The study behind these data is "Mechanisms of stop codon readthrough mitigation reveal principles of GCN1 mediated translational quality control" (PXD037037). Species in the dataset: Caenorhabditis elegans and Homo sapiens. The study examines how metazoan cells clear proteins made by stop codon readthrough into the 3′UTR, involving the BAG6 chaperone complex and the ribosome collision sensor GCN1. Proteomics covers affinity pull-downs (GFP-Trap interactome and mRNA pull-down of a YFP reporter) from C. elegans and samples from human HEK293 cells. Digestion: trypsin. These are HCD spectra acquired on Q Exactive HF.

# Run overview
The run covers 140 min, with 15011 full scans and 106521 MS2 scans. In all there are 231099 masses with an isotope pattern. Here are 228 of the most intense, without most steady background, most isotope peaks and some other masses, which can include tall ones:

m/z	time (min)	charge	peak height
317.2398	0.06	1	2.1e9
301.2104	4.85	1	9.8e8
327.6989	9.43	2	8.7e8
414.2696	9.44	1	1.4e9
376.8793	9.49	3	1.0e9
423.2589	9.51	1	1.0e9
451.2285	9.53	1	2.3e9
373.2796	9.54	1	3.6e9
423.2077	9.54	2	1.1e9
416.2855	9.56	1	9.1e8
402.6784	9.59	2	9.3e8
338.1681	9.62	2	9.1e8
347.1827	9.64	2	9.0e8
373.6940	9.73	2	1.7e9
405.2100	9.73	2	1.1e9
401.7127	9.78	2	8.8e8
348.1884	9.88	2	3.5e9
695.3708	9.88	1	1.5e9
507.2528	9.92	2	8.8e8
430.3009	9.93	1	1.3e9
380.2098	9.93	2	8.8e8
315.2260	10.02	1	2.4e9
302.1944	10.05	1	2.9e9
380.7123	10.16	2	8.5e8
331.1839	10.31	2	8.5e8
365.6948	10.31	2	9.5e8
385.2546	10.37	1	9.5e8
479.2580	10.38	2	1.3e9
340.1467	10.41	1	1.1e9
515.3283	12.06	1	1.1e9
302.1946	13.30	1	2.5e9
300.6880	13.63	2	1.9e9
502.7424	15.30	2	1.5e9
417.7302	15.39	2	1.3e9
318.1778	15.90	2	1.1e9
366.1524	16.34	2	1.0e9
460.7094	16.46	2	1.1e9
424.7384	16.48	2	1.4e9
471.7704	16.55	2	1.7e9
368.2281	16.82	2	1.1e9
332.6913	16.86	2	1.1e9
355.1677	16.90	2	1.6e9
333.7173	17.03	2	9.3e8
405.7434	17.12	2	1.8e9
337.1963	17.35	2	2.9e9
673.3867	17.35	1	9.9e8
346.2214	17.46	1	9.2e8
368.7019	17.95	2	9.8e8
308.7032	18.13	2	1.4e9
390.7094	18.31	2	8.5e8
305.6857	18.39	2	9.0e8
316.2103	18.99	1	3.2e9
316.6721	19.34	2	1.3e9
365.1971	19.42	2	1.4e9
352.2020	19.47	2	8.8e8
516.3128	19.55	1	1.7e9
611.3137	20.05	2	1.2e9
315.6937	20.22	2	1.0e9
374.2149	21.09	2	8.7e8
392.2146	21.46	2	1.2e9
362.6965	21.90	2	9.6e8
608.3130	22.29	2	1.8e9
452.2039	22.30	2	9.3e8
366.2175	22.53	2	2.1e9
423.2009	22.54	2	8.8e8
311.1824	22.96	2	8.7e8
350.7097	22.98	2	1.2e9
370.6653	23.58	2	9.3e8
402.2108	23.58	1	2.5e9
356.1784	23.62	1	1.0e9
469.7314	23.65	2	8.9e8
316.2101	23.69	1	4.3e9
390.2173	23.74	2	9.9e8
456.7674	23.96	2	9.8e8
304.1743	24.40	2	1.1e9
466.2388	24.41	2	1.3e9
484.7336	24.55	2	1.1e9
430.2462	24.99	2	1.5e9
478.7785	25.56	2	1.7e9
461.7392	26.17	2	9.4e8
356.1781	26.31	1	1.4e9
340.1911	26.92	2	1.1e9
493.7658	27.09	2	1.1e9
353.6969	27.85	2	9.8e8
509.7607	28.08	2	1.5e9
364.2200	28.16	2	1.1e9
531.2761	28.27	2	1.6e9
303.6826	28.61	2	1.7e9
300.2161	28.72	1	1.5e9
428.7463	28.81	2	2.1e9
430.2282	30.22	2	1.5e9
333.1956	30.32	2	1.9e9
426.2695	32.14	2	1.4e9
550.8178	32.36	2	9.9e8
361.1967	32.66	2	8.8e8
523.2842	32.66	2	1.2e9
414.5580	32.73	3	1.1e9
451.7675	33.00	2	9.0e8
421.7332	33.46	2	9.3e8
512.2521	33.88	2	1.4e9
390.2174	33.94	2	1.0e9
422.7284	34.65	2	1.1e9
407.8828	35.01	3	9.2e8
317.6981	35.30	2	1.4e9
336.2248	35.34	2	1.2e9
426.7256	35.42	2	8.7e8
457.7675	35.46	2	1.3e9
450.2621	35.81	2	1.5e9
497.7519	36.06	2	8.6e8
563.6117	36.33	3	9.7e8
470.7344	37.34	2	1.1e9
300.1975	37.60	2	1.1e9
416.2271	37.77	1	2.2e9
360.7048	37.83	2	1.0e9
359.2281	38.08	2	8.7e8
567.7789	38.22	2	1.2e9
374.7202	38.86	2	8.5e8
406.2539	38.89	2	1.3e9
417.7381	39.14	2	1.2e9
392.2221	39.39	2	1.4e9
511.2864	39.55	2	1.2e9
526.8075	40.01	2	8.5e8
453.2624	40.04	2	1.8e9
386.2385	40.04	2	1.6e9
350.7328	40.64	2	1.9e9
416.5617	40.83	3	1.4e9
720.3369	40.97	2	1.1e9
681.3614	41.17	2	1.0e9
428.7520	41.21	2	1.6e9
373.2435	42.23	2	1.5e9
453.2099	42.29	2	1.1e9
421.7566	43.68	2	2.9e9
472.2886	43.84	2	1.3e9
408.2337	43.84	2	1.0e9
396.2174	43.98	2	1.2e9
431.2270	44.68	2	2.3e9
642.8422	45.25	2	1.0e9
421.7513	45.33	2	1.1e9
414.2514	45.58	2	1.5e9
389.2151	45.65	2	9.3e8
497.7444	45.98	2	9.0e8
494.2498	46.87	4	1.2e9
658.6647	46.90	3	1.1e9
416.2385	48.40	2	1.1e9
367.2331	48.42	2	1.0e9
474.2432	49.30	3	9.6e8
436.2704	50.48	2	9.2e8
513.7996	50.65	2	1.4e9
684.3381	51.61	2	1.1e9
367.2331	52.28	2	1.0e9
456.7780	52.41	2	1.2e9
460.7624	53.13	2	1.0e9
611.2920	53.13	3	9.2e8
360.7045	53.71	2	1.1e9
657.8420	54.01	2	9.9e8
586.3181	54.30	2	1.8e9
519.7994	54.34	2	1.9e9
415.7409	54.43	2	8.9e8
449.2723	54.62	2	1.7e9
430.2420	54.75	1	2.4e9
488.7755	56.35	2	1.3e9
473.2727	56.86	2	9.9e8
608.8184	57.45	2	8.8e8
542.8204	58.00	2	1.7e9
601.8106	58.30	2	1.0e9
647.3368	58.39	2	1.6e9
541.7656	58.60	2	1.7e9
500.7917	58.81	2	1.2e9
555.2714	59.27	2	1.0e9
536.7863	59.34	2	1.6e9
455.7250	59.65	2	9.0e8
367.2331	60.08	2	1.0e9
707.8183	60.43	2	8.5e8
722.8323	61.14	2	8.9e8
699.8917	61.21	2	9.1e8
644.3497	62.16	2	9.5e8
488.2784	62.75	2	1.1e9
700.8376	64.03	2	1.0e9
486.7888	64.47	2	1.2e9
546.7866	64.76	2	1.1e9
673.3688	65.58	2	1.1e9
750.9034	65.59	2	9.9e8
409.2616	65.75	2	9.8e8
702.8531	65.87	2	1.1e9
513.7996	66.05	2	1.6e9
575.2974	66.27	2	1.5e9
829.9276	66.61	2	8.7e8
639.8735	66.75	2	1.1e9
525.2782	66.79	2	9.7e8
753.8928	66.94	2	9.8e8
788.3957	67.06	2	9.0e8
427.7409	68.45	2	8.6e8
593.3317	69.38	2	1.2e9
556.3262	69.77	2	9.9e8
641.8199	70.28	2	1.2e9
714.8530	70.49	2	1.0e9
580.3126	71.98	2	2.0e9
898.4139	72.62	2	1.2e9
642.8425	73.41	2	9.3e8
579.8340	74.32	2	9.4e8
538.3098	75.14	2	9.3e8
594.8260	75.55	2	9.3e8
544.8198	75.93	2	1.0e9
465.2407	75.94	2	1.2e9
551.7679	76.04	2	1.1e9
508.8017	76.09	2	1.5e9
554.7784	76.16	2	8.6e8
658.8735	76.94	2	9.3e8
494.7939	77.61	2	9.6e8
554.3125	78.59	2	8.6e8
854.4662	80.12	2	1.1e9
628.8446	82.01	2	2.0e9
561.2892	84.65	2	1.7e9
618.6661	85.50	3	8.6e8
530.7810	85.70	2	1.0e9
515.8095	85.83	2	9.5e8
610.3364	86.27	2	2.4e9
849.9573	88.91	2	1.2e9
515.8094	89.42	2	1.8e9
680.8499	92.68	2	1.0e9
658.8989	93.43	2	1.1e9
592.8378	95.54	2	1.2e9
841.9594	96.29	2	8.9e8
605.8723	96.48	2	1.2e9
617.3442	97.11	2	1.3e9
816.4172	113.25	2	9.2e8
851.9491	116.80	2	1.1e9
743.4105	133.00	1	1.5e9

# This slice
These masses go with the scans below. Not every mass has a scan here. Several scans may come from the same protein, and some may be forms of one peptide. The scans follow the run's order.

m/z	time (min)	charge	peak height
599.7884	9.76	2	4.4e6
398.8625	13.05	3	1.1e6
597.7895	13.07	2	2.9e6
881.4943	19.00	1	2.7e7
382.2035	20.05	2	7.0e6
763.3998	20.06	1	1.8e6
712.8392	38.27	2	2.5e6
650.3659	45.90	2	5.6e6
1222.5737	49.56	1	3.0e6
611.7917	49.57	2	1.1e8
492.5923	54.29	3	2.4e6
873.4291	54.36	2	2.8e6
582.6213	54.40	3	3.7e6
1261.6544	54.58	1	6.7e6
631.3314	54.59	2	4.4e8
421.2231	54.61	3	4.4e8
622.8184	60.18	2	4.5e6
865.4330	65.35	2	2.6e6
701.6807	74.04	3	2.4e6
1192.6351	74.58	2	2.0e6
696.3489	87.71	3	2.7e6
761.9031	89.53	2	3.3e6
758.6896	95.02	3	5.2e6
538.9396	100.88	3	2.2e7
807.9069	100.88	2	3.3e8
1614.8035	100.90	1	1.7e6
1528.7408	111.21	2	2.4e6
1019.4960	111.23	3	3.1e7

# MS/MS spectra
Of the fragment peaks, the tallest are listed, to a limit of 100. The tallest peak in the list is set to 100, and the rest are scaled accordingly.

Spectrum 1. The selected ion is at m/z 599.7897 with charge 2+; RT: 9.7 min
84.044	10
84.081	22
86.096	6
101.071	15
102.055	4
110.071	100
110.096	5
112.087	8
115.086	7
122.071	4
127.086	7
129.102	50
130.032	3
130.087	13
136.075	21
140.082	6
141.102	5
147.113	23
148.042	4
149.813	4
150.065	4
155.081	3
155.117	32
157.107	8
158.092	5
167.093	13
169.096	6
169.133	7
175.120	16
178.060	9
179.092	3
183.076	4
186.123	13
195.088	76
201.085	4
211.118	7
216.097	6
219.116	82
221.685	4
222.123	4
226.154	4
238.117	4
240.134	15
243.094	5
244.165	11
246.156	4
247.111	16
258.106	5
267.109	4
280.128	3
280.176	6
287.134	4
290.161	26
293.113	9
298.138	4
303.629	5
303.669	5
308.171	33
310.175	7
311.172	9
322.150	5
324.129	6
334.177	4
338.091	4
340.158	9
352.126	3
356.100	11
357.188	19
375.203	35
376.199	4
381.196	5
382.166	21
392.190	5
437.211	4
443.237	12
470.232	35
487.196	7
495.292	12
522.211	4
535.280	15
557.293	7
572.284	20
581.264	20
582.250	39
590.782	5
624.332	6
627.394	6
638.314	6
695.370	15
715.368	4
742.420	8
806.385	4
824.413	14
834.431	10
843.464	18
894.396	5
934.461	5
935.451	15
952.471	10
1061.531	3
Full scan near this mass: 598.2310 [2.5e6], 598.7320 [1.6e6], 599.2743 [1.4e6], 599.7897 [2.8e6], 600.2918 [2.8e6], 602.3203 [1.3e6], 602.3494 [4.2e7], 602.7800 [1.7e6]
Putative IDs: {"M(ox)VQEAEK(cam)YK": 0.75}
Peak identities: {"147.113": "y1", "310.175": "y2", "495.292": "y3", "624.332": "y4", "695.370": "y5", "824.413": "y6", "952.471": "y7", "247.111": "b2", "129.102": "y1-H2O", "130.087": "y1-NH3", "303.669": "y4-H2O++", "934.461": "y7-H2O", "935.451": "y7-NH3", "311.172": "b3-CH4SO", "219.116": "a2", "590.782": "parent-H2O++", "84.044": "Imm-E-H2O", "84.081": "Imm-K-NH3", "101.071": "Imm-Q", "102.055": "Imm-E", "136.075": "Imm-Y"}

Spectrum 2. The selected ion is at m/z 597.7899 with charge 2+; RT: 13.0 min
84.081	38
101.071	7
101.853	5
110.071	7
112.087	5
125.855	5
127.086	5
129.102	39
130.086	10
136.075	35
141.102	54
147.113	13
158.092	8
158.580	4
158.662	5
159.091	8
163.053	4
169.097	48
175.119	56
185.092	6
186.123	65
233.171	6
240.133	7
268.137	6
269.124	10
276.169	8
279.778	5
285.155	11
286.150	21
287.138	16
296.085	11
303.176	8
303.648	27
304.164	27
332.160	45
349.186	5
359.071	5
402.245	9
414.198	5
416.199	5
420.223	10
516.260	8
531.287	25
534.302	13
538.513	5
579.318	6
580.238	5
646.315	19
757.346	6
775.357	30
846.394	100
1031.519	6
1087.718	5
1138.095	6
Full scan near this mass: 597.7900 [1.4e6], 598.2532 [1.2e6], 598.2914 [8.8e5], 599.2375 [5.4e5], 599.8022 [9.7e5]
Putative IDs: {"YK(cam)AEDEVQR": 0.90}
Peak identities: {"175.119": "y1", "303.176": "y2", "402.245": "y3", "531.287": "y4", "646.315": "y5", "775.357": "y6", "846.394": "y7", "1031.519": "y8", "516.260": "y8++", "349.186": "b2", "420.223": "b3", "158.092": "y1-NH3", "286.150": "y2-NH3", "757.346": "y6-H2O", "332.160": "b2-NH3", "101.071": "Imm-Q", "112.087": "Imm-R-NH3", "136.075": "Imm-Y"}

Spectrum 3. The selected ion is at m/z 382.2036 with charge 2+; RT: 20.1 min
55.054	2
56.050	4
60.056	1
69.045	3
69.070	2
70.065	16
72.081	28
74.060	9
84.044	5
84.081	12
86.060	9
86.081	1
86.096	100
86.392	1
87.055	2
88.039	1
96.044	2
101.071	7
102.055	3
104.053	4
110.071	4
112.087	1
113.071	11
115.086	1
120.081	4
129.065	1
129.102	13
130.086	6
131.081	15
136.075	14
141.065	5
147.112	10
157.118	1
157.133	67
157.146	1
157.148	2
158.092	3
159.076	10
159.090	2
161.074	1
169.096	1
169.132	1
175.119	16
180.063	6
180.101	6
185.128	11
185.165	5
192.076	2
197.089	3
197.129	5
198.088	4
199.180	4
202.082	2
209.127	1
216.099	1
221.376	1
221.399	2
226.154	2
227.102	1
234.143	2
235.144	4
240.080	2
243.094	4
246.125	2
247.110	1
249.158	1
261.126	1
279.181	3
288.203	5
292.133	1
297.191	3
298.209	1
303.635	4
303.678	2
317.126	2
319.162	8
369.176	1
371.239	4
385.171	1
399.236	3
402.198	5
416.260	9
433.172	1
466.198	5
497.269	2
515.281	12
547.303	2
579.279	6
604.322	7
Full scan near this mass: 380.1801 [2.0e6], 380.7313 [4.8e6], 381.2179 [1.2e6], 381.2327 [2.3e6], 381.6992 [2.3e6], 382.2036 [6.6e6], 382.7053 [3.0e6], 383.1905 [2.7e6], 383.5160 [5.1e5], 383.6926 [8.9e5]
Putative IDs: {"AILM(ox)GDK": 0.95}
Peak identities: {"147.112": "y1", "319.162": "y3", "466.198": "y4", "579.279": "y5", "185.128": "b2", "298.209": "b3", "129.102": "y1-H2O", "130.086": "y1-NH3", "402.198": "y4-CH4SO", "515.281": "y5-CH4SO", "157.133": "a2", "433.172": "int. LM(ox)GD", "84.081": "Imm-K-NH3", "86.096": "Imm-L/I", "88.039": "Imm-D", "104.053": "Imm-M"}

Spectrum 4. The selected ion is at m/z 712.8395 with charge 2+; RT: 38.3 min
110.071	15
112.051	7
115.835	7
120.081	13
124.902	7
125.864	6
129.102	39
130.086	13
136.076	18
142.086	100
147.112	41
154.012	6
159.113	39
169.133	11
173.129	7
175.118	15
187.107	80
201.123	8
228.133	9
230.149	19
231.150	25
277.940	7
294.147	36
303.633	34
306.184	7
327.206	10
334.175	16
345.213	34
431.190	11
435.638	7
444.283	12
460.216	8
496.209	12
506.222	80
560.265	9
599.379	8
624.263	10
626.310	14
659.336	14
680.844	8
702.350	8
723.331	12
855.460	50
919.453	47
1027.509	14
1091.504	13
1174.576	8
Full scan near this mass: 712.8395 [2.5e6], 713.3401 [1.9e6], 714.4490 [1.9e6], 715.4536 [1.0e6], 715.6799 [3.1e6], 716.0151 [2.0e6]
Putative IDs: {"K(cm)FGDPVVQSDM(ox)K": 0.75}
Peak identities: {"147.112": "y1", "294.147": "y2", "496.209": "y4", "624.263": "y5", "723.331": "y6", "919.453": "y8", "1091.504": "y10", "334.175": "b2", "506.222": "b4", "702.350": "b6", "129.102": "y1-H2O", "130.086": "y1-NH3", "230.149": "y2-CH4SO", "560.265": "y5-CH4SO", "659.336": "y6-CH4SO", "855.460": "y8-CH4SO", "1174.576": "y11-CH4SO", "159.113": "a1", "306.184": "a2", "626.310": "int. PVVQSD", "120.081": "Imm-F"}

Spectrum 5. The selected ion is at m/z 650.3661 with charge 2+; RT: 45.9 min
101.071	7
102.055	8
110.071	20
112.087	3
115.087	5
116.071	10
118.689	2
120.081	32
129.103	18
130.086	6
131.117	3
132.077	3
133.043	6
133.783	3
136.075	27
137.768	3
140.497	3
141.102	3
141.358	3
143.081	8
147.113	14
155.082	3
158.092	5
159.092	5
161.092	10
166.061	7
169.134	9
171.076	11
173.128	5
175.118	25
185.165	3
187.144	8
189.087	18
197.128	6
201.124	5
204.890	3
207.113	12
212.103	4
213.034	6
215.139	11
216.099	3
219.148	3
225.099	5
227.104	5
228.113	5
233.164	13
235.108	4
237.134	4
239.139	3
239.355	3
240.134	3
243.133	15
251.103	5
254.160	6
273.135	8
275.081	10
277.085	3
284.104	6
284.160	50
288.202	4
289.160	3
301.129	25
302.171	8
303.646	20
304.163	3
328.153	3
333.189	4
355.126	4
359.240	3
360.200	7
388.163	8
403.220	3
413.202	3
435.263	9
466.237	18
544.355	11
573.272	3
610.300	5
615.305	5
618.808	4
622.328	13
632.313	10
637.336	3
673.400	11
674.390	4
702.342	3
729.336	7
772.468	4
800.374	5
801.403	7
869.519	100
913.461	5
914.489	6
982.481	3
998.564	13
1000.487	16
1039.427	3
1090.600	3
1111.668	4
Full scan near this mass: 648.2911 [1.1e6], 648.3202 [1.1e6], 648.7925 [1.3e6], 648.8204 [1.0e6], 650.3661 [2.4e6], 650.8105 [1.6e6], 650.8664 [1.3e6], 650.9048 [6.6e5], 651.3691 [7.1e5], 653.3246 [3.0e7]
Putative IDs: {"STLEPVEK(cam)ALR": 0.75}
Peak identities: {"175.118": "y1", "288.202": "y2", "359.240": "y3", "544.355": "y4", "673.400": "y5", "772.468": "y6", "869.519": "y7", "435.263": "y7++", "998.564": "y8", "189.087": "b2", "302.171": "b3", "158.092": "y1-NH3", "171.076": "b2-H2O", "284.160": "b3-H2O", "413.202": "b4-H2O", "161.092": "a2", "102.055": "Imm-E", "112.087": "Imm-R-NH3"}

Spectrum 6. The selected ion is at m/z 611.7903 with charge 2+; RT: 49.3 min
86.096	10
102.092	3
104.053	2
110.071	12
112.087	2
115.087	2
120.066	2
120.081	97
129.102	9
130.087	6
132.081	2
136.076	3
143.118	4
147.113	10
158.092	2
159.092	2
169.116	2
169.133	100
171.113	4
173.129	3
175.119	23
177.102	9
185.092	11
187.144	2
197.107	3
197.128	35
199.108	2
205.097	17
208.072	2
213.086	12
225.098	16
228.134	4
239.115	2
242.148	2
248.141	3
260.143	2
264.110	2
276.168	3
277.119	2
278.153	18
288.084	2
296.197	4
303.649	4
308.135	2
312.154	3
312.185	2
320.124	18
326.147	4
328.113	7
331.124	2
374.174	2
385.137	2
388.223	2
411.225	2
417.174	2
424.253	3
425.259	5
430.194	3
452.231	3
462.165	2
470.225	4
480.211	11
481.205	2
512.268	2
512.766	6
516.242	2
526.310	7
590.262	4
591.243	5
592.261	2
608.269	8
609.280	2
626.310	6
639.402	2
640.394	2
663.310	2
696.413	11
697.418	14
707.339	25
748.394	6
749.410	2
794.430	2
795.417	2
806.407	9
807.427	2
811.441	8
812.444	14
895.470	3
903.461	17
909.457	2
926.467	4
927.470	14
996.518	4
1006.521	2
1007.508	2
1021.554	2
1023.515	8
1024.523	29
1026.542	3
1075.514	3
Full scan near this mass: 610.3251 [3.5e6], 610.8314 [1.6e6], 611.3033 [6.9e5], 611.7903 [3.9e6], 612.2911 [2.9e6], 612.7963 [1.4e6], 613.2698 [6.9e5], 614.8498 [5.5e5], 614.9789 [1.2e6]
Putative IDs: {"FGDPVVQSDMK": 0.99}
Peak identities: {"147.113": "y1", "278.153": "y2", "480.211": "y4", "608.269": "y5", "707.339": "y6", "806.407": "y7", "903.461": "y8", "452.231": "y8++", "1075.514": "y10", "205.097": "b2", "320.124": "b3", "417.174": "b4", "516.242": "b5", "129.102": "y1-H2O", "130.087": "y1-NH3", "260.143": "y2-H2O", "590.262": "y5-H2O", "591.243": "y5-NH3", "177.102": "a2", "296.197": "int. PVV", "312.154": "int. DPV", "331.124": "int. QSD", "411.225": "int. DPVV", "424.253": "int. PVVQ", "430.194": "int. VQSD", "462.165": "int. QSDM", "626.310": "int. PVVQSD", "104.053": "Imm-M", "120.081": "Imm-F"}

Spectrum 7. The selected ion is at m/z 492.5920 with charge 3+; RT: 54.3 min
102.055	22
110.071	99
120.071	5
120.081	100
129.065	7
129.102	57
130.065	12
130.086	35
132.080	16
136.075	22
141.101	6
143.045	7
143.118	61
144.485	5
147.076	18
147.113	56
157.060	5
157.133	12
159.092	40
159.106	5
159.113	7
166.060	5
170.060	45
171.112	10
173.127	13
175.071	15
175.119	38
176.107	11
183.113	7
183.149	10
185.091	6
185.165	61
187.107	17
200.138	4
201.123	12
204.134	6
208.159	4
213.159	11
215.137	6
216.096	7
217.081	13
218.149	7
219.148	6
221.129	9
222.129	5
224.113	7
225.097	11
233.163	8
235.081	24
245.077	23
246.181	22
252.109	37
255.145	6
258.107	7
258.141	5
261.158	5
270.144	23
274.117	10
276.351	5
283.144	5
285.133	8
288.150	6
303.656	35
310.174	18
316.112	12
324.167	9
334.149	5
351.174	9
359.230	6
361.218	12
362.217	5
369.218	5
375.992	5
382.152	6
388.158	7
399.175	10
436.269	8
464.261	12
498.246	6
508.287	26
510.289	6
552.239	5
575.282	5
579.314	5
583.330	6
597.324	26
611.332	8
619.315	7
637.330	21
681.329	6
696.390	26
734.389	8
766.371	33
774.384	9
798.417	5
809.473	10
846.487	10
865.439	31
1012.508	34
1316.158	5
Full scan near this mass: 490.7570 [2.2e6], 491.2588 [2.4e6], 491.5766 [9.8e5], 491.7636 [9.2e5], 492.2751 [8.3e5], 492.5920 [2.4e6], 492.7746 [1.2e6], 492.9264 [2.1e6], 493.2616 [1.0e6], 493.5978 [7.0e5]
Putative IDs: {"LVNHFVEEFK(cm)R": 0.75}
Peak identities: {"175.119": "y1", "361.218": "y2", "508.287": "y3", "637.330": "y4", "766.371": "y5", "865.439": "y6", "1012.508": "y7", "575.282": "y8++", "213.159": "b2", "464.261": "b4", "611.332": "b5", "619.315": "y4-H2O", "498.246": "y7-NH3++", "310.174": "b3-NH3", "185.165": "a2", "436.269": "a4", "583.330": "a5", "351.174": "int. VNH", "399.175": "int. NHF", "102.055": "Imm-E", "110.071": "Imm-H", "120.081": "Imm-F"}

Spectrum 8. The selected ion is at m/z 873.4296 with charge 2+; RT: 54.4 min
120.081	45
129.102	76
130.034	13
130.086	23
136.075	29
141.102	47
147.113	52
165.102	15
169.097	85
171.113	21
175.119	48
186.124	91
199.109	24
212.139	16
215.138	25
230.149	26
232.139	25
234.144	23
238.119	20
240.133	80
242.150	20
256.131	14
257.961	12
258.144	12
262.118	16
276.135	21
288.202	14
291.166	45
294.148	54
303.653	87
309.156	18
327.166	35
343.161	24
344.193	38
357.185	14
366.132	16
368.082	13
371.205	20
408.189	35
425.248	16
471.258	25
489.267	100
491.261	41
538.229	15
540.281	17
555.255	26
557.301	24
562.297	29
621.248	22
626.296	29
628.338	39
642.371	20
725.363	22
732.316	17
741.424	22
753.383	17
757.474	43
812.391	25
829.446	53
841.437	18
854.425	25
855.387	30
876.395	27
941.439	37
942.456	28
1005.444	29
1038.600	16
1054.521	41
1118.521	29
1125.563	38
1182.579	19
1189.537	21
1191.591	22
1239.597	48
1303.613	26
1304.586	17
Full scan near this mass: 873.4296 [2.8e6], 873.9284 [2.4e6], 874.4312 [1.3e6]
Putative IDs: {"VSAK(cam)NALESYAFNM(ox)K": 0.90}
Peak identities: {"147.113": "y1", "294.148": "y2", "408.189": "y3", "555.255": "y4", "626.296": "y5", "876.395": "y7", "1005.444": "y8", "1118.521": "y9", "1189.537": "y10", "1303.613": "y11", "258.144": "b3", "557.301": "b5", "628.338": "b6", "741.424": "b7", "1191.591": "b11", "129.102": "y1-H2O", "130.086": "y1-NH3", "276.135": "y2-H2O", "344.193": "y3-CH4SO", "491.261": "y4-CH4SO", "538.229": "y4-NH3", "562.297": "y5-CH4SO", "725.363": "y6-CH4SO", "812.391": "y7-CH4SO", "941.439": "y8-CH4SO", "1054.521": "y9-CH4SO", "1125.563": "y10-CH4SO", "1239.597": "y11-CH4SO", "169.097": "b2-H2O", "240.133": "b3-H2O", "425.248": "b4-H2O", "540.281": "b5-NH3", "230.149": "a3", "371.205": "int. AK(cam)N", "120.081": "Imm-F", "136.075": "Imm-Y"}

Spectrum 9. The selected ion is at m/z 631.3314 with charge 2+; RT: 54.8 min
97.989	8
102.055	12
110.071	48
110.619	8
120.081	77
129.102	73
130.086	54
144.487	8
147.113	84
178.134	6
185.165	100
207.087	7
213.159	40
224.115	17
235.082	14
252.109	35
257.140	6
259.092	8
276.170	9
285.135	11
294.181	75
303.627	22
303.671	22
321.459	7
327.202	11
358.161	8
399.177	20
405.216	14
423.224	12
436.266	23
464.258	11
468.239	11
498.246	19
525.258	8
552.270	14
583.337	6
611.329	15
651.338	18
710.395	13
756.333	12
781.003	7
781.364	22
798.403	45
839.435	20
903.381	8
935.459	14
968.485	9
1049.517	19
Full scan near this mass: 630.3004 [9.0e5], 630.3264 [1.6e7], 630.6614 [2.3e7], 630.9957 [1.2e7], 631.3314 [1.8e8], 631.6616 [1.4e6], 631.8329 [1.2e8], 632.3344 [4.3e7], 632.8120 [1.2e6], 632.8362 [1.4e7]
Putative IDs: {"LVNHFVEEFK": 0.99}
Peak identities: {"147.113": "y1", "294.181": "y2", "423.224": "y3", "552.270": "y4", "651.338": "y5", "798.403": "y6", "935.459": "y7", "468.239": "y7++", "1049.517": "y8", "525.258": "y8++", "213.159": "b2", "327.202": "b3", "464.258": "b4", "611.329": "b5", "710.395": "b6", "839.435": "b7", "968.485": "b8", "129.102": "y1-H2O", "130.086": "y1-NH3", "276.170": "y2-H2O", "405.216": "y3-H2O", "781.364": "y6-NH3", "185.165": "a2", "436.266": "a4", "583.337": "a5", "224.115": "int. NH-CO", "252.109": "int. NH", "257.140": "int. HF-CO", "259.092": "int. EE", "285.135": "int. HF", "358.161": "int. VEE", "399.177": "int. NHF", "498.246": "int. VNHF", "102.055": "Imm-E", "110.071": "Imm-H", "120.081": "Imm-F"}

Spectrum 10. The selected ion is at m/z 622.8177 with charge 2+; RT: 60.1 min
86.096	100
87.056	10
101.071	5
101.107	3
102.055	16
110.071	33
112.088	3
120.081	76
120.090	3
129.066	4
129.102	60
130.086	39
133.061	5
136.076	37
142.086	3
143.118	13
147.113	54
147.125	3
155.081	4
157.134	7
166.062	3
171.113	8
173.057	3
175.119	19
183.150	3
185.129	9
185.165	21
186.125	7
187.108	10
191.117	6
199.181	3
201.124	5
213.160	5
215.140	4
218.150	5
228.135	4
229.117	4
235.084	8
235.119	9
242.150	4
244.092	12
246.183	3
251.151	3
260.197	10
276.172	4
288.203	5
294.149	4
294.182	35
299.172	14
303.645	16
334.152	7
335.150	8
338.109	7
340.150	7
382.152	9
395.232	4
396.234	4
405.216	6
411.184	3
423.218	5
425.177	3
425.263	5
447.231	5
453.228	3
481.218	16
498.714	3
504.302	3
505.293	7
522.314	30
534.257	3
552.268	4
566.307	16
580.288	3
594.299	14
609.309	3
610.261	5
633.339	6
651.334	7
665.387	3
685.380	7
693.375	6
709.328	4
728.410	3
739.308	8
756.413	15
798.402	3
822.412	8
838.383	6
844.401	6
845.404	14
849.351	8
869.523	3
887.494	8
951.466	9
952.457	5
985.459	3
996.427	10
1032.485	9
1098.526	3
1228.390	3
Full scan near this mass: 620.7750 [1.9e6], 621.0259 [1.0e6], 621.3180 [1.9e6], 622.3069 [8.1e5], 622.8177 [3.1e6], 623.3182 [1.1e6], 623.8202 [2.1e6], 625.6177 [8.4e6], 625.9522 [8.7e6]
Against scan 9, the neutral mass is about 17.03 Da lighter. Shared peaks include that scan's b2, y1, y2, y3, y4, y5 and y6. Moved by the same mass: scan 9's b4 to 447.231, b5 to 594.299, b6 to 693.375, b7 to 822.412, b8 to 951.466.
Putative IDs: {"LVN(-nh3)HFVEEFK": 0.75}
Peak identities: {"147.113": "y1", "294.182": "y2", "423.218": "y3", "552.268": "y4", "651.334": "y5", "798.402": "y6", "1032.485": "y8", "213.160": "b2", "447.231": "b4", "594.299": "b5", "693.375": "b6", "822.412": "b7", "951.466": "b8", "1098.526": "b9", "129.102": "y1-H2O", "130.086": "y1-NH3", "276.172": "y2-H2O", "405.216": "y3-H2O", "534.257": "y4-H2O", "185.165": "a2", "566.307": "a5", "201.124": "int. VE-CO", "229.117": "int. VE", "235.084": "int. N(-nh3)H", "334.152": "int. VN(-nh3)H", "382.152": "int. N(-nh3)HF", "481.218": "int. VN(-nh3)HF", "86.096": "Imm-L/I", "101.107": "Imm-K", "102.055": "Imm-E", "110.071": "Imm-H", "120.081": "Imm-F"}

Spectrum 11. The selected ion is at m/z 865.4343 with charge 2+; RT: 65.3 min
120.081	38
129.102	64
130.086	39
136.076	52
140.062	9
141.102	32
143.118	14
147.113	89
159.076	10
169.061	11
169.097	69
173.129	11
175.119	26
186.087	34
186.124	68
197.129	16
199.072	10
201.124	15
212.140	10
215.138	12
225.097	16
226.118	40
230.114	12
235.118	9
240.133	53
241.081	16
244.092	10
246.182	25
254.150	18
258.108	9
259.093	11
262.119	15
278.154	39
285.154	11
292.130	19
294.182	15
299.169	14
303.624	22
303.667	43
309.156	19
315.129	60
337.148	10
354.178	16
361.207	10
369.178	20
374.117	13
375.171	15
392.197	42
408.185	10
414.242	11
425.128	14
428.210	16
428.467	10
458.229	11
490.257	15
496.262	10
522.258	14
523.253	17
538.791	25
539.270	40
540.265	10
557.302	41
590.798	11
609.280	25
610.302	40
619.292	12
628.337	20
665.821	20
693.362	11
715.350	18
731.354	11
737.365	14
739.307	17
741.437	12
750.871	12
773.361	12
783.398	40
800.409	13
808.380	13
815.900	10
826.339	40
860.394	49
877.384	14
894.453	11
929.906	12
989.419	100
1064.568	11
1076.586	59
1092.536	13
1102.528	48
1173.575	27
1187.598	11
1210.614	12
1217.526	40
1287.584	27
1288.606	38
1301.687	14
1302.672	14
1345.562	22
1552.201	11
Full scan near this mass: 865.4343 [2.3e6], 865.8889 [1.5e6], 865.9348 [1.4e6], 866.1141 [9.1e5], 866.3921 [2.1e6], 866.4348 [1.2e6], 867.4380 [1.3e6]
Relative to scan 8, this peptide measures about 15.99 Da lighter. The peaks in common include scan 8's b5, b6, b7 and y1. Moved by the same mass: scan 8's y2 to 278.154, y3 to 392.197, y4 to 539.270, y5 to 610.302, y7 to 860.394.
Putative IDs: {"VSAK(cam)NALESYAFNMK": 0.75}
Peak identities: {"147.113": "y1", "278.154": "y2", "392.197": "y3", "539.270": "y4", "610.302": "y5", "773.361": "y6", "860.394": "y7", "1102.528": "y9", "1173.575": "y10", "1287.584": "y11", "815.900": "y14++", "557.302": "b5", "628.337": "b6", "741.437": "b7", "129.102": "y1-H2O", "130.086": "y1-NH3", "375.171": "y3-NH3", "169.097": "b2-H2O", "240.133": "b3-H2O", "120.081": "Imm-F", "136.076": "Imm-Y"}

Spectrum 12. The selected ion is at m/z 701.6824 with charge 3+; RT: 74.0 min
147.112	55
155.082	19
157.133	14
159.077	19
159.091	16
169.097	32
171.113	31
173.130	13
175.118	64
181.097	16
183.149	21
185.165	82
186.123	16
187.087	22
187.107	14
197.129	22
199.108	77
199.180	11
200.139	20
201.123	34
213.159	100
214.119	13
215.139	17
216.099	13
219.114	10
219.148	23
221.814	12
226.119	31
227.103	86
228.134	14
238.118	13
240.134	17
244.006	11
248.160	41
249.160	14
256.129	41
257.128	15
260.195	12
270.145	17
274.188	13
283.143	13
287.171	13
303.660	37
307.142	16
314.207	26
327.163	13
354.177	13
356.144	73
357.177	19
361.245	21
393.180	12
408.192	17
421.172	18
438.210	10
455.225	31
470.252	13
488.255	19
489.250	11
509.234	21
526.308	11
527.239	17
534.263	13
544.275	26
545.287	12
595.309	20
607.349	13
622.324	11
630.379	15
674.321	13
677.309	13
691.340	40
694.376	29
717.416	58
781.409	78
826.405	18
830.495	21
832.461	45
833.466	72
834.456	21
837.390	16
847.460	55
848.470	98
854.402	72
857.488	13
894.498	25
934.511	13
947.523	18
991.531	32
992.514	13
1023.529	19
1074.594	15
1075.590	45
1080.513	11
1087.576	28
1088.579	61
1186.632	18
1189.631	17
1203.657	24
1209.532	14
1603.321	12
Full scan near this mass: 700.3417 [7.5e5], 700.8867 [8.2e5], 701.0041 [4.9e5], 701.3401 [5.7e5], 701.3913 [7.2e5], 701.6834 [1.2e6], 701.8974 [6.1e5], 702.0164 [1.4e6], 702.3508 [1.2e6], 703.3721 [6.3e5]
Putative IDs: {"GETK(cam)AFYPEEISSM(ox)VLTK": 0.55, "(cam)-GETKAFYPEEISSM(ox)VLTK": 0.15}
Peak identities (top candidate): {"147.112": "y1", "248.160": "y2", "361.245": "y3", "607.349": "y5", "694.376": "y6", "781.409": "y7", "894.498": "y8", "1023.529": "y9", "544.275": "b5", "691.340": "b6", "854.402": "b7", "1080.513": "b9", "1209.532": "b10", "630.379": "y6-CH4SO", "717.416": "y7-CH4SO", "830.495": "y8-CH4SO", "1088.579": "y10-CH4SO", "455.225": "b4-H2O", "527.239": "b5-NH3", "674.321": "b6-NH3", "837.390": "b7-NH3", "159.077": "a2", "826.405": "a7", "314.207": "int. VLT", "356.144": "int. PEE", "408.192": "int. FYP", "421.172": "int. SSM(ox)V"}

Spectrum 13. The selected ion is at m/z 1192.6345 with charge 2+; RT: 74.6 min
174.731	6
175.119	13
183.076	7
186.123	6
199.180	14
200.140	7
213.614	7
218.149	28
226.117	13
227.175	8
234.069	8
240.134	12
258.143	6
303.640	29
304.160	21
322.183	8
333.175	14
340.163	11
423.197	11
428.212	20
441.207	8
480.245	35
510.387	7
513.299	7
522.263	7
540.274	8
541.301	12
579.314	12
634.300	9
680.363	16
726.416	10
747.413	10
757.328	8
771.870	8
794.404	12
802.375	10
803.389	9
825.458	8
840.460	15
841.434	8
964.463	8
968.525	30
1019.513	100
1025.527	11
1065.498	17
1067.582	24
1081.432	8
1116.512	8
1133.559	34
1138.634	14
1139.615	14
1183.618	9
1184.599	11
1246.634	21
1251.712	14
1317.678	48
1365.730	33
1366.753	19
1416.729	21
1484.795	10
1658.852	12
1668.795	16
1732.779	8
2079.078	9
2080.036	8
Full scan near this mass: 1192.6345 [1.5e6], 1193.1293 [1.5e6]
Putative IDs: {"LIGDAAK(cam)NQVALNPQNTVFDAK": 0.75}
Peak identities: {"218.149": "y2", "333.175": "y3", "480.245": "y4", "579.314": "y5", "680.363": "y6", "794.404": "y7", "1019.513": "y9", "1133.559": "y10", "1246.634": "y11", "1317.678": "y12", "1416.729": "y13", "1658.852": "y15", "227.175": "b2", "541.301": "b6", "726.416": "b7", "840.460": "b8", "968.525": "b9", "1067.582": "b10", "1138.634": "b11", "1251.712": "b12", "1365.730": "b13", "200.140": "y2-H2O", "199.180": "a2", "1183.618": "parent-H2O++", "226.117": "int. PQ", "340.163": "int. NPQ", "441.207": "int. PQNT", "540.274": "int. PQNTV"}

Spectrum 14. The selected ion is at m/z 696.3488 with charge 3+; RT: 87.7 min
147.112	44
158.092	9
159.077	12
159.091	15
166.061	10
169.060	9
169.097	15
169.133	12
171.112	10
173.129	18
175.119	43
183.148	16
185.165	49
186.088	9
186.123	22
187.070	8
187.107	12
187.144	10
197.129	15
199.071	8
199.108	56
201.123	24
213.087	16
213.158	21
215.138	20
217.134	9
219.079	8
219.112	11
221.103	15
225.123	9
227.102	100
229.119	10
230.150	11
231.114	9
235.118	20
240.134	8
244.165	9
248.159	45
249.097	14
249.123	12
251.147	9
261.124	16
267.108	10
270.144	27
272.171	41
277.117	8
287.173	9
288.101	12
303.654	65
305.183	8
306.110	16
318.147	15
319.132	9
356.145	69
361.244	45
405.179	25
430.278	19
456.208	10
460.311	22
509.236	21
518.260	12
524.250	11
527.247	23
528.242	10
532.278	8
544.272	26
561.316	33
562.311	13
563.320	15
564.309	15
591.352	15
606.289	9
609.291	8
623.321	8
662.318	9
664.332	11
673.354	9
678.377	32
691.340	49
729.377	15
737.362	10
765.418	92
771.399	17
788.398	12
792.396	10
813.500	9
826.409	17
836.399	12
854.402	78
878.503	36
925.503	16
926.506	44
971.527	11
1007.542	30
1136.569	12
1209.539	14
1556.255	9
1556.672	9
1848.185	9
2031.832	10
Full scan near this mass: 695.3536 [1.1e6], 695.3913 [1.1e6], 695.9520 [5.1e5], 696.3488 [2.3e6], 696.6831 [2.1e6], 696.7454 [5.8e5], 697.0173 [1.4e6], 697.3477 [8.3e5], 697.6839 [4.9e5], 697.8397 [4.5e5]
Putative IDs: {"GETK(cam)AFYPEEISSMVLTK": 0.70}
Peak identities: {"147.112": "y1", "248.159": "y2", "361.244": "y3", "460.311": "y4", "591.352": "y5", "678.377": "y6", "765.418": "y7", "878.503": "y8", "1007.542": "y9", "187.070": "b2", "544.272": "b5", "691.340": "b6", "854.402": "b7", "1209.539": "b10", "230.150": "y2-H2O", "287.173": "y5-H2O++", "169.060": "b2-H2O", "456.208": "b4-NH3", "527.247": "b5-NH3", "836.399": "b7-H2O", "159.077": "a2", "826.409": "a7", "288.101": "int. SSM-H2O", "306.110": "int. SSM", "318.147": "int. SMV", "356.145": "int. PEE", "405.179": "int. SSMV"}

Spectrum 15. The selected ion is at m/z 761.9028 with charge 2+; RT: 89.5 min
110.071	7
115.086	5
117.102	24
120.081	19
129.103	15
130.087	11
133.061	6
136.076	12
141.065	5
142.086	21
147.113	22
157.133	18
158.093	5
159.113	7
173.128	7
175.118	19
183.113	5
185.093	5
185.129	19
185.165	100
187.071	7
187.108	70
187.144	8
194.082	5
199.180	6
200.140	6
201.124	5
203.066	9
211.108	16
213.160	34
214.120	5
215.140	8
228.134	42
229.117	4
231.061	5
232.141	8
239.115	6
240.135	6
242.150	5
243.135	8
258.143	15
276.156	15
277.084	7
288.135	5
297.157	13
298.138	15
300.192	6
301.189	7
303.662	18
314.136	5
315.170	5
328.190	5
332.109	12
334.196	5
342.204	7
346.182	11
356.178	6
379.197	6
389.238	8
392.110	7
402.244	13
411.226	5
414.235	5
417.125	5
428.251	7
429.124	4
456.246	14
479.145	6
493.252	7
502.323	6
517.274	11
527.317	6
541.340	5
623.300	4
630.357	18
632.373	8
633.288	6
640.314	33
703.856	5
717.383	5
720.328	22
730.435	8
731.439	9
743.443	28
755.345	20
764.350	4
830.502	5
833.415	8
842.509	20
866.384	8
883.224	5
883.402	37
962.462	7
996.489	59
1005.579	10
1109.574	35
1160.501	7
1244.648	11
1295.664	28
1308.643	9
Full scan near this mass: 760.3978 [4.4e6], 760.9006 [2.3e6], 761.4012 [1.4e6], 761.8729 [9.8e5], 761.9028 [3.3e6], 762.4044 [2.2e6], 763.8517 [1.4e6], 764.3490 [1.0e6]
Putative IDs: {"VQK(cm)LLQDFFNGR": 0.75}
Peak identities: {"175.118": "y1", "232.141": "y2", "346.182": "y3", "493.252": "y4", "640.314": "y5", "755.345": "y6", "883.402": "y7", "996.489": "y8", "1109.574": "y9", "1295.664": "y10", "228.134": "b2", "414.235": "b3", "527.317": "b4", "158.093": "y1-NH3", "623.300": "y5-NH3", "866.384": "y7-NH3", "703.856": "y11-NH3++", "211.108": "b2-NH3", "200.140": "a2", "428.251": "int. QK(cm)L", "120.081": "Imm-F"}

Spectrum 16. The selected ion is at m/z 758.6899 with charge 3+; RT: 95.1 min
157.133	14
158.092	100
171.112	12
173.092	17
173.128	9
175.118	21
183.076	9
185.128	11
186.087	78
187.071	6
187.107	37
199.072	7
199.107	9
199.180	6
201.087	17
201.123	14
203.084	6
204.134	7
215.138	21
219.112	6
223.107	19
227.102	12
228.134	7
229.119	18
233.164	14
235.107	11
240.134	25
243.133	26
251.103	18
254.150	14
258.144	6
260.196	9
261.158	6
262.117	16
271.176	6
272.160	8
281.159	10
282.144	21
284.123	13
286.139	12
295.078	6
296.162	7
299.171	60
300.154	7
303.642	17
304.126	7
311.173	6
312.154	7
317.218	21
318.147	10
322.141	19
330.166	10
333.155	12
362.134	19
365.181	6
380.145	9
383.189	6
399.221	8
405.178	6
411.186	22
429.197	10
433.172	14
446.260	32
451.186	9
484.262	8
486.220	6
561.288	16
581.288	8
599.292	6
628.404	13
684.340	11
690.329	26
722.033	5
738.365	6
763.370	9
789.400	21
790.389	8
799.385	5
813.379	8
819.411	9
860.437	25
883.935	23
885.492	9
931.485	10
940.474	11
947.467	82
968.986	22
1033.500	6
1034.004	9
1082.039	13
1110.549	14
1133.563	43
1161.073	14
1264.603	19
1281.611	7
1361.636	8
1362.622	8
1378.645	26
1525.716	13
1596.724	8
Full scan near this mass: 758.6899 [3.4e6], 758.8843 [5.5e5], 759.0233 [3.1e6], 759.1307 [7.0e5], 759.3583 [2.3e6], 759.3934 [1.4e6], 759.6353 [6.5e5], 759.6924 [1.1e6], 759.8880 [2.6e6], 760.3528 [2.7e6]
Putative IDs: {"NALESYAFNMK(cm)SAVEDEGLK": 0.75}
Peak identities: {"260.196": "y2", "317.218": "y3", "446.260": "y4", "561.288": "y5", "690.329": "y6", "789.400": "y7", "860.437": "y8", "947.467": "y9", "1133.563": "y10", "1264.603": "y11", "1378.645": "y12", "1525.716": "y13", "186.087": "b2", "299.171": "b3", "281.159": "b3-H2O", "282.144": "b3-NH3", "411.186": "b4-NH3", "158.092": "a2", "271.176": "a3", "157.133": "int. AL-CO", "171.112": "int. AV", "185.128": "int. AL", "187.071": "int. EG", "201.123": "int. VE-CO", "215.138": "int. LE-CO", "219.112": "int. AF", "223.107": "int. SY-CO", "229.119": "int. VE", "235.107": "int. YA", "240.134": "int. SAV-H2O", "243.133": "int. LE", "251.103": "int. SY", "258.144": "int. SAV", "262.117": "int. FN", "300.154": "int. AVE", "304.126": "int. SYA-H2O", "312.154": "int. LES-H2O", "318.147": "int. MK(cm)", "322.141": "int. SYA", "330.166": "int. LES", "333.155": "int. AFN", "362.134": "int. ESY-H2O", "380.145": "int. ESY", "405.178": "int. MK(cm)S"}

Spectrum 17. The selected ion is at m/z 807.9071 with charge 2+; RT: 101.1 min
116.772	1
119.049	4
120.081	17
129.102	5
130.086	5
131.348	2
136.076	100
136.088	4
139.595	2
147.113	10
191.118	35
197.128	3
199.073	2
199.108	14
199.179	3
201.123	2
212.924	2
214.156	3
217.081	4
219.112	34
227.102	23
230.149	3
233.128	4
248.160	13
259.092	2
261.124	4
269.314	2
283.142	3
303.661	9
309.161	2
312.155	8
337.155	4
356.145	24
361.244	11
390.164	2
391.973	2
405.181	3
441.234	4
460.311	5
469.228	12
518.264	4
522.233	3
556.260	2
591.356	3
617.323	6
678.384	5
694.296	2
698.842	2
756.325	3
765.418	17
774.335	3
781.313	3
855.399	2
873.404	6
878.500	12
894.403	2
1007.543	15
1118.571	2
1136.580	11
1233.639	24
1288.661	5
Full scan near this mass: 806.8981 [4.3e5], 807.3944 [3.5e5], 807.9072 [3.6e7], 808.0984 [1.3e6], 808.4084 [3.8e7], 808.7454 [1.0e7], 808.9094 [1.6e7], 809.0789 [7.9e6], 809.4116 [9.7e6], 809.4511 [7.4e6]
Putative IDs: {"AFYPEEISSMVLTK": 0.99}
Peak identities: {"147.113": "y1", "248.160": "y2", "361.244": "y3", "460.311": "y4", "591.356": "y5", "678.384": "y6", "765.418": "y7", "878.500": "y8", "1007.543": "y9", "1136.580": "y10", "1233.639": "y11", "617.323": "y11++", "219.112": "b2", "129.102": "y1-H2O", "130.086": "y1-NH3", "230.149": "y2-H2O", "1118.571": "y10-H2O", "191.118": "a2", "199.108": "int. PE-CO", "201.123": "int. IS", "227.102": "int. PE", "233.128": "int. YP-CO", "259.092": "int. EE", "261.124": "int. YP", "356.145": "int. PEE", "390.164": "int. YPE", "405.181": "int. SSMV", "469.228": "int. PEEI", "556.260": "int. PEEIS", "120.081": "Imm-F", "136.076": "Imm-Y"}

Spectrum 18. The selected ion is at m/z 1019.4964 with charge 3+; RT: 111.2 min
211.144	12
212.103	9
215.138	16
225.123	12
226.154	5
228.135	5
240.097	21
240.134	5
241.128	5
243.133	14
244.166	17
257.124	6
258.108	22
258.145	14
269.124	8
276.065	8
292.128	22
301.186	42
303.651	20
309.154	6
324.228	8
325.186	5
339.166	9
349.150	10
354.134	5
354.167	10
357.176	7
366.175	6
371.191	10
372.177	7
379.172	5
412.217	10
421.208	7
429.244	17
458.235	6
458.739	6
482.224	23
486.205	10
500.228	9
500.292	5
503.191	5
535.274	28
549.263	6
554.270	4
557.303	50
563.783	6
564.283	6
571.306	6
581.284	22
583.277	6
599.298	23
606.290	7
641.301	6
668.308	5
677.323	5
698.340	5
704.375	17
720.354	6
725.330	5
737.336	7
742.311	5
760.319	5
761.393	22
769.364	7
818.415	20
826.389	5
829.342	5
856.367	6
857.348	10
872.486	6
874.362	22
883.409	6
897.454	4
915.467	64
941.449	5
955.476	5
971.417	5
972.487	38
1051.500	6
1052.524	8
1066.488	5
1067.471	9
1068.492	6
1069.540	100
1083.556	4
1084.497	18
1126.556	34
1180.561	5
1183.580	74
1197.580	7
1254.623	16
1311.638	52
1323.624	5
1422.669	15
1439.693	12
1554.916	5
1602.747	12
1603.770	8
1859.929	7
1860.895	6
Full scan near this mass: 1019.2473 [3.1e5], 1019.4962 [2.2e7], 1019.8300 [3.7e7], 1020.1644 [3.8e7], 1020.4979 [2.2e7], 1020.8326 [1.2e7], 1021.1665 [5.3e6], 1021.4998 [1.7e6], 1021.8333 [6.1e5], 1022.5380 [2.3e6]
Putative IDs: {"ELEQVC(cam)N(deam)PIISGLYQGAGGPGPGGFGAQGPK": 0.98}
Peak identities: {"244.166": "y2", "301.186": "y3", "429.244": "y4", "557.303": "y6", "704.375": "y7", "761.393": "y8", "818.415": "y9", "915.467": "y10", "458.235": "y10++", "972.487": "y11", "1069.540": "y12", "535.274": "y12++", "1126.556": "y13", "563.783": "y13++", "1183.580": "y14", "1254.623": "y15", "1311.638": "y16", "1439.693": "y17", "720.354": "y17++", "1602.747": "y18", "1859.929": "y21", "243.133": "b2", "372.177": "b3", "500.228": "b4", "599.298": "b5", "874.362": "b7", "971.417": "b8", "1084.497": "b9", "1197.580": "b10", "226.154": "y2-H2O", "412.217": "y4-NH3", "955.476": "y11-NH3", "1052.524": "y12-NH3", "1422.669": "y17-NH3", "1083.556": "y24-NH3++", "225.123": "b2-H2O", "354.167": "b3-H2O", "482.224": "b4-H2O", "581.284": "b5-H2O", "742.311": "b6-NH3", "1066.488": "b9-H2O", "1067.471": "b9-NH3", "1180.561": "b10-NH3", "1323.624": "b12-H2O", "215.138": "a2", "571.306": "a5", "211.144": "int. PI", "212.103": "int. GGP", "228.135": "int. QV", "240.097": "int. EQ-H2O", "240.134": "int. ISG-H2O", "257.124": "int. QGA", "258.108": "int. EQ", "258.145": "int. ISG", "269.124": "int. GGPG", "276.065": "int. C(cam)N(deam)", "292.128": "int. YQ", "309.154": "int. GPGP", "324.228": "int. PII", "339.166": "int. EQV-H2O", "349.150": "int. YQG", "357.176": "int. EQV", "366.175": "int. PGPGG", "371.191": "int. LEQ", "421.208": "int. SGLY", "503.191": "int. QVC(cam)N(deam)", "458.739": "y10++ iso1", "564.283": "y13++ iso1"}

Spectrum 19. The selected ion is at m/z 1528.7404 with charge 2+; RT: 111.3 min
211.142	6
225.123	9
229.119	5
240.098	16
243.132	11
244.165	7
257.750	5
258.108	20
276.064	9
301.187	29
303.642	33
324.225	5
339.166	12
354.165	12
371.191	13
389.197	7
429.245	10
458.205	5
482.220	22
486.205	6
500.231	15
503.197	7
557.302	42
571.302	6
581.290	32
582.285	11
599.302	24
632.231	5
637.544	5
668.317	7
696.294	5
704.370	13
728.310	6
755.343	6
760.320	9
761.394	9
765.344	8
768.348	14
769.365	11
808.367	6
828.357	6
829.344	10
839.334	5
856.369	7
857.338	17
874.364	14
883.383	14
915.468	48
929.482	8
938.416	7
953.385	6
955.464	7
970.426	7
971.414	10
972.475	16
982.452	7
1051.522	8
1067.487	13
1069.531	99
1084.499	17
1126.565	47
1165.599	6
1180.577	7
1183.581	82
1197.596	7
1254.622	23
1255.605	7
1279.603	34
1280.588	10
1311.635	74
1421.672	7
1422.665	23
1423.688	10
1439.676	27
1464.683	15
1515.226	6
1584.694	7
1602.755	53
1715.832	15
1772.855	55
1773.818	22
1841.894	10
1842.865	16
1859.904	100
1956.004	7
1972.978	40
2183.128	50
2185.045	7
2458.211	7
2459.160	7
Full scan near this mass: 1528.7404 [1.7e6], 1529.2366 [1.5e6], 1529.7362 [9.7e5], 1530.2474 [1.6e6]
The same neutral mass as scan 18, in a different charge state and at about the same time. Shared peaks include scan 18's y12, y13, y14, y15, y16, y17, y18 and y21.
Putative IDs: {"ELEQVC(cam)N(deam)PIISGLYQGAGGPGPGGFGAQGPK": 0.99}
Peak identities: {"244.165": "y2", "301.187": "y3", "429.245": "y4", "557.302": "y6", "704.370": "y7", "761.394": "y8", "915.468": "y10", "972.475": "y11", "1069.531": "y12", "1126.565": "y13", "1183.581": "y14", "1254.622": "y15", "1311.635": "y16", "1439.676": "y17", "1602.755": "y18", "1715.832": "y19", "1772.855": "y20", "1859.904": "y21", "1972.978": "y22", "2183.128": "y24", "2458.211": "y26", "243.132": "b2", "500.231": "b4", "599.302": "b5", "874.364": "b7", "971.414": "b8", "1084.499": "b9", "1197.596": "b10", "955.464": "y11-NH3", "1422.665": "y17-NH3", "1841.894": "y21-H2O", "1842.865": "y21-NH3", "225.123": "b2-H2O", "354.165": "b3-H2O", "482.220": "b4-H2O", "581.290": "b5-H2O", "582.285": "b5-NH3", "857.338": "b7-NH3", "953.385": "b8-H2O", "1067.487": "b9-NH3", "1180.577": "b10-NH3", "211.142": "int. PI", "240.098": "int. EQ-H2O", "258.108": "int. EQ", "276.064": "int. C(cam)N(deam)", "324.225": "int. PII", "371.191": "int. LEQ"}

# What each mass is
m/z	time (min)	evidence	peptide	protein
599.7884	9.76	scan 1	M(ox)VQEAEK(cam)YK (uncertain)	HSPA1A (or a close relative), if the peptide is right
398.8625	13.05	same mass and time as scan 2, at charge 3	YK(cam)AEDEVQR	HSPA1A (or a close relative)
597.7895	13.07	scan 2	YK(cam)AEDEVQR	HSPA1A (or a close relative)
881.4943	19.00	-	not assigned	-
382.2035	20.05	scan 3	AILM(ox)GDK	HSPA1A (or a close relative)
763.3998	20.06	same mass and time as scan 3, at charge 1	AILM(ox)GDK	HSPA1A (or a close relative)
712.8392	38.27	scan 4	K(cm)FGDPVVQSDM(ox)K (uncertain)	HSPA1A, if the peptide is right
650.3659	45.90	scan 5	STLEPVEK(cam)ALR (uncertain)	HSPA1A (or a close relative), if the peptide is right
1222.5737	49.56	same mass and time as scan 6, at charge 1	FGDPVVQSDMK	HSPA1A
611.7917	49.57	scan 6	FGDPVVQSDMK	HSPA1A
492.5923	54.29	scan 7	LVNHFVEEFK(cm)R (uncertain)	HSPA1A, if the peptide is right
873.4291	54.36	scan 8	VSAK(cam)NALESYAFNM(ox)K	HSPA1A
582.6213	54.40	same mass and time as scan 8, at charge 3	VSAK(cam)NALESYAFNM(ox)K	HSPA1A
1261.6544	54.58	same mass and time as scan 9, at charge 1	LVNHFVEEFK	HSPA1A
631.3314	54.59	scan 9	LVNHFVEEFK	HSPA1A
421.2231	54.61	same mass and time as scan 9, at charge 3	LVNHFVEEFK	HSPA1A
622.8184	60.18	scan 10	LVN(-nh3)HFVEEFK (uncertain)	HSPA1A, if the peptide is right
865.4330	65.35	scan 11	VSAK(cam)NALESYAFNMK (uncertain)	HSPA1A, if the peptide is right
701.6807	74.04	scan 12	GETK(cam)AFYPEEISSM(ox)VLTK (uncertain)	HSPA1A, if the peptide is right
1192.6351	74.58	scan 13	LIGDAAK(cam)NQVALNPQNTVFDAK (uncertain)	HSPA1A, if the peptide is right
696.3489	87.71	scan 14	GETK(cam)AFYPEEISSMVLTK (uncertain)	HSPA1A, if the peptide is right
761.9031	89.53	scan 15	VQK(cm)LLQDFFNGR (uncertain)	HSPA1A, if the peptide is right
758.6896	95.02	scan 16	NALESYAFNMK(cm)SAVEDEGLK (uncertain)	HSPA1A, if the peptide is right
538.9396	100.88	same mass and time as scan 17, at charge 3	AFYPEEISSMVLTK	HSPA1A (or a close relative)
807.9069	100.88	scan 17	AFYPEEISSMVLTK	HSPA1A (or a close relative)
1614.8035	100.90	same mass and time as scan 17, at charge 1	AFYPEEISSMVLTK	HSPA1A (or a close relative)
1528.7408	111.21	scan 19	ELEQVC(cam)N(deam)PIISGLYQGAGGPGPGGFGAQGPK	HSPA1A
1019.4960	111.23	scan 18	ELEQVC(cam)N(deam)PIISGLYQGAGGPGPGGFGAQGPK	HSPA1A

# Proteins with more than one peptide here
- Scans 2, 3, 6, 8, 9, 17, 18 and 19: 7 peptides of Heat shock 70 kDa protein 1A (HSPA1A, P0DMV8, Homo sapiens). These scans cover residues 78-88, 113-126, 237-246, 378-384, 525-533, 536-550 and 598-628 of its 641 residues. 3 of the peptides could also come from a close relative. Scans 1, 4, 5, 7, 10, 11, 12, 13, 14, 15 and 16 may belong here too.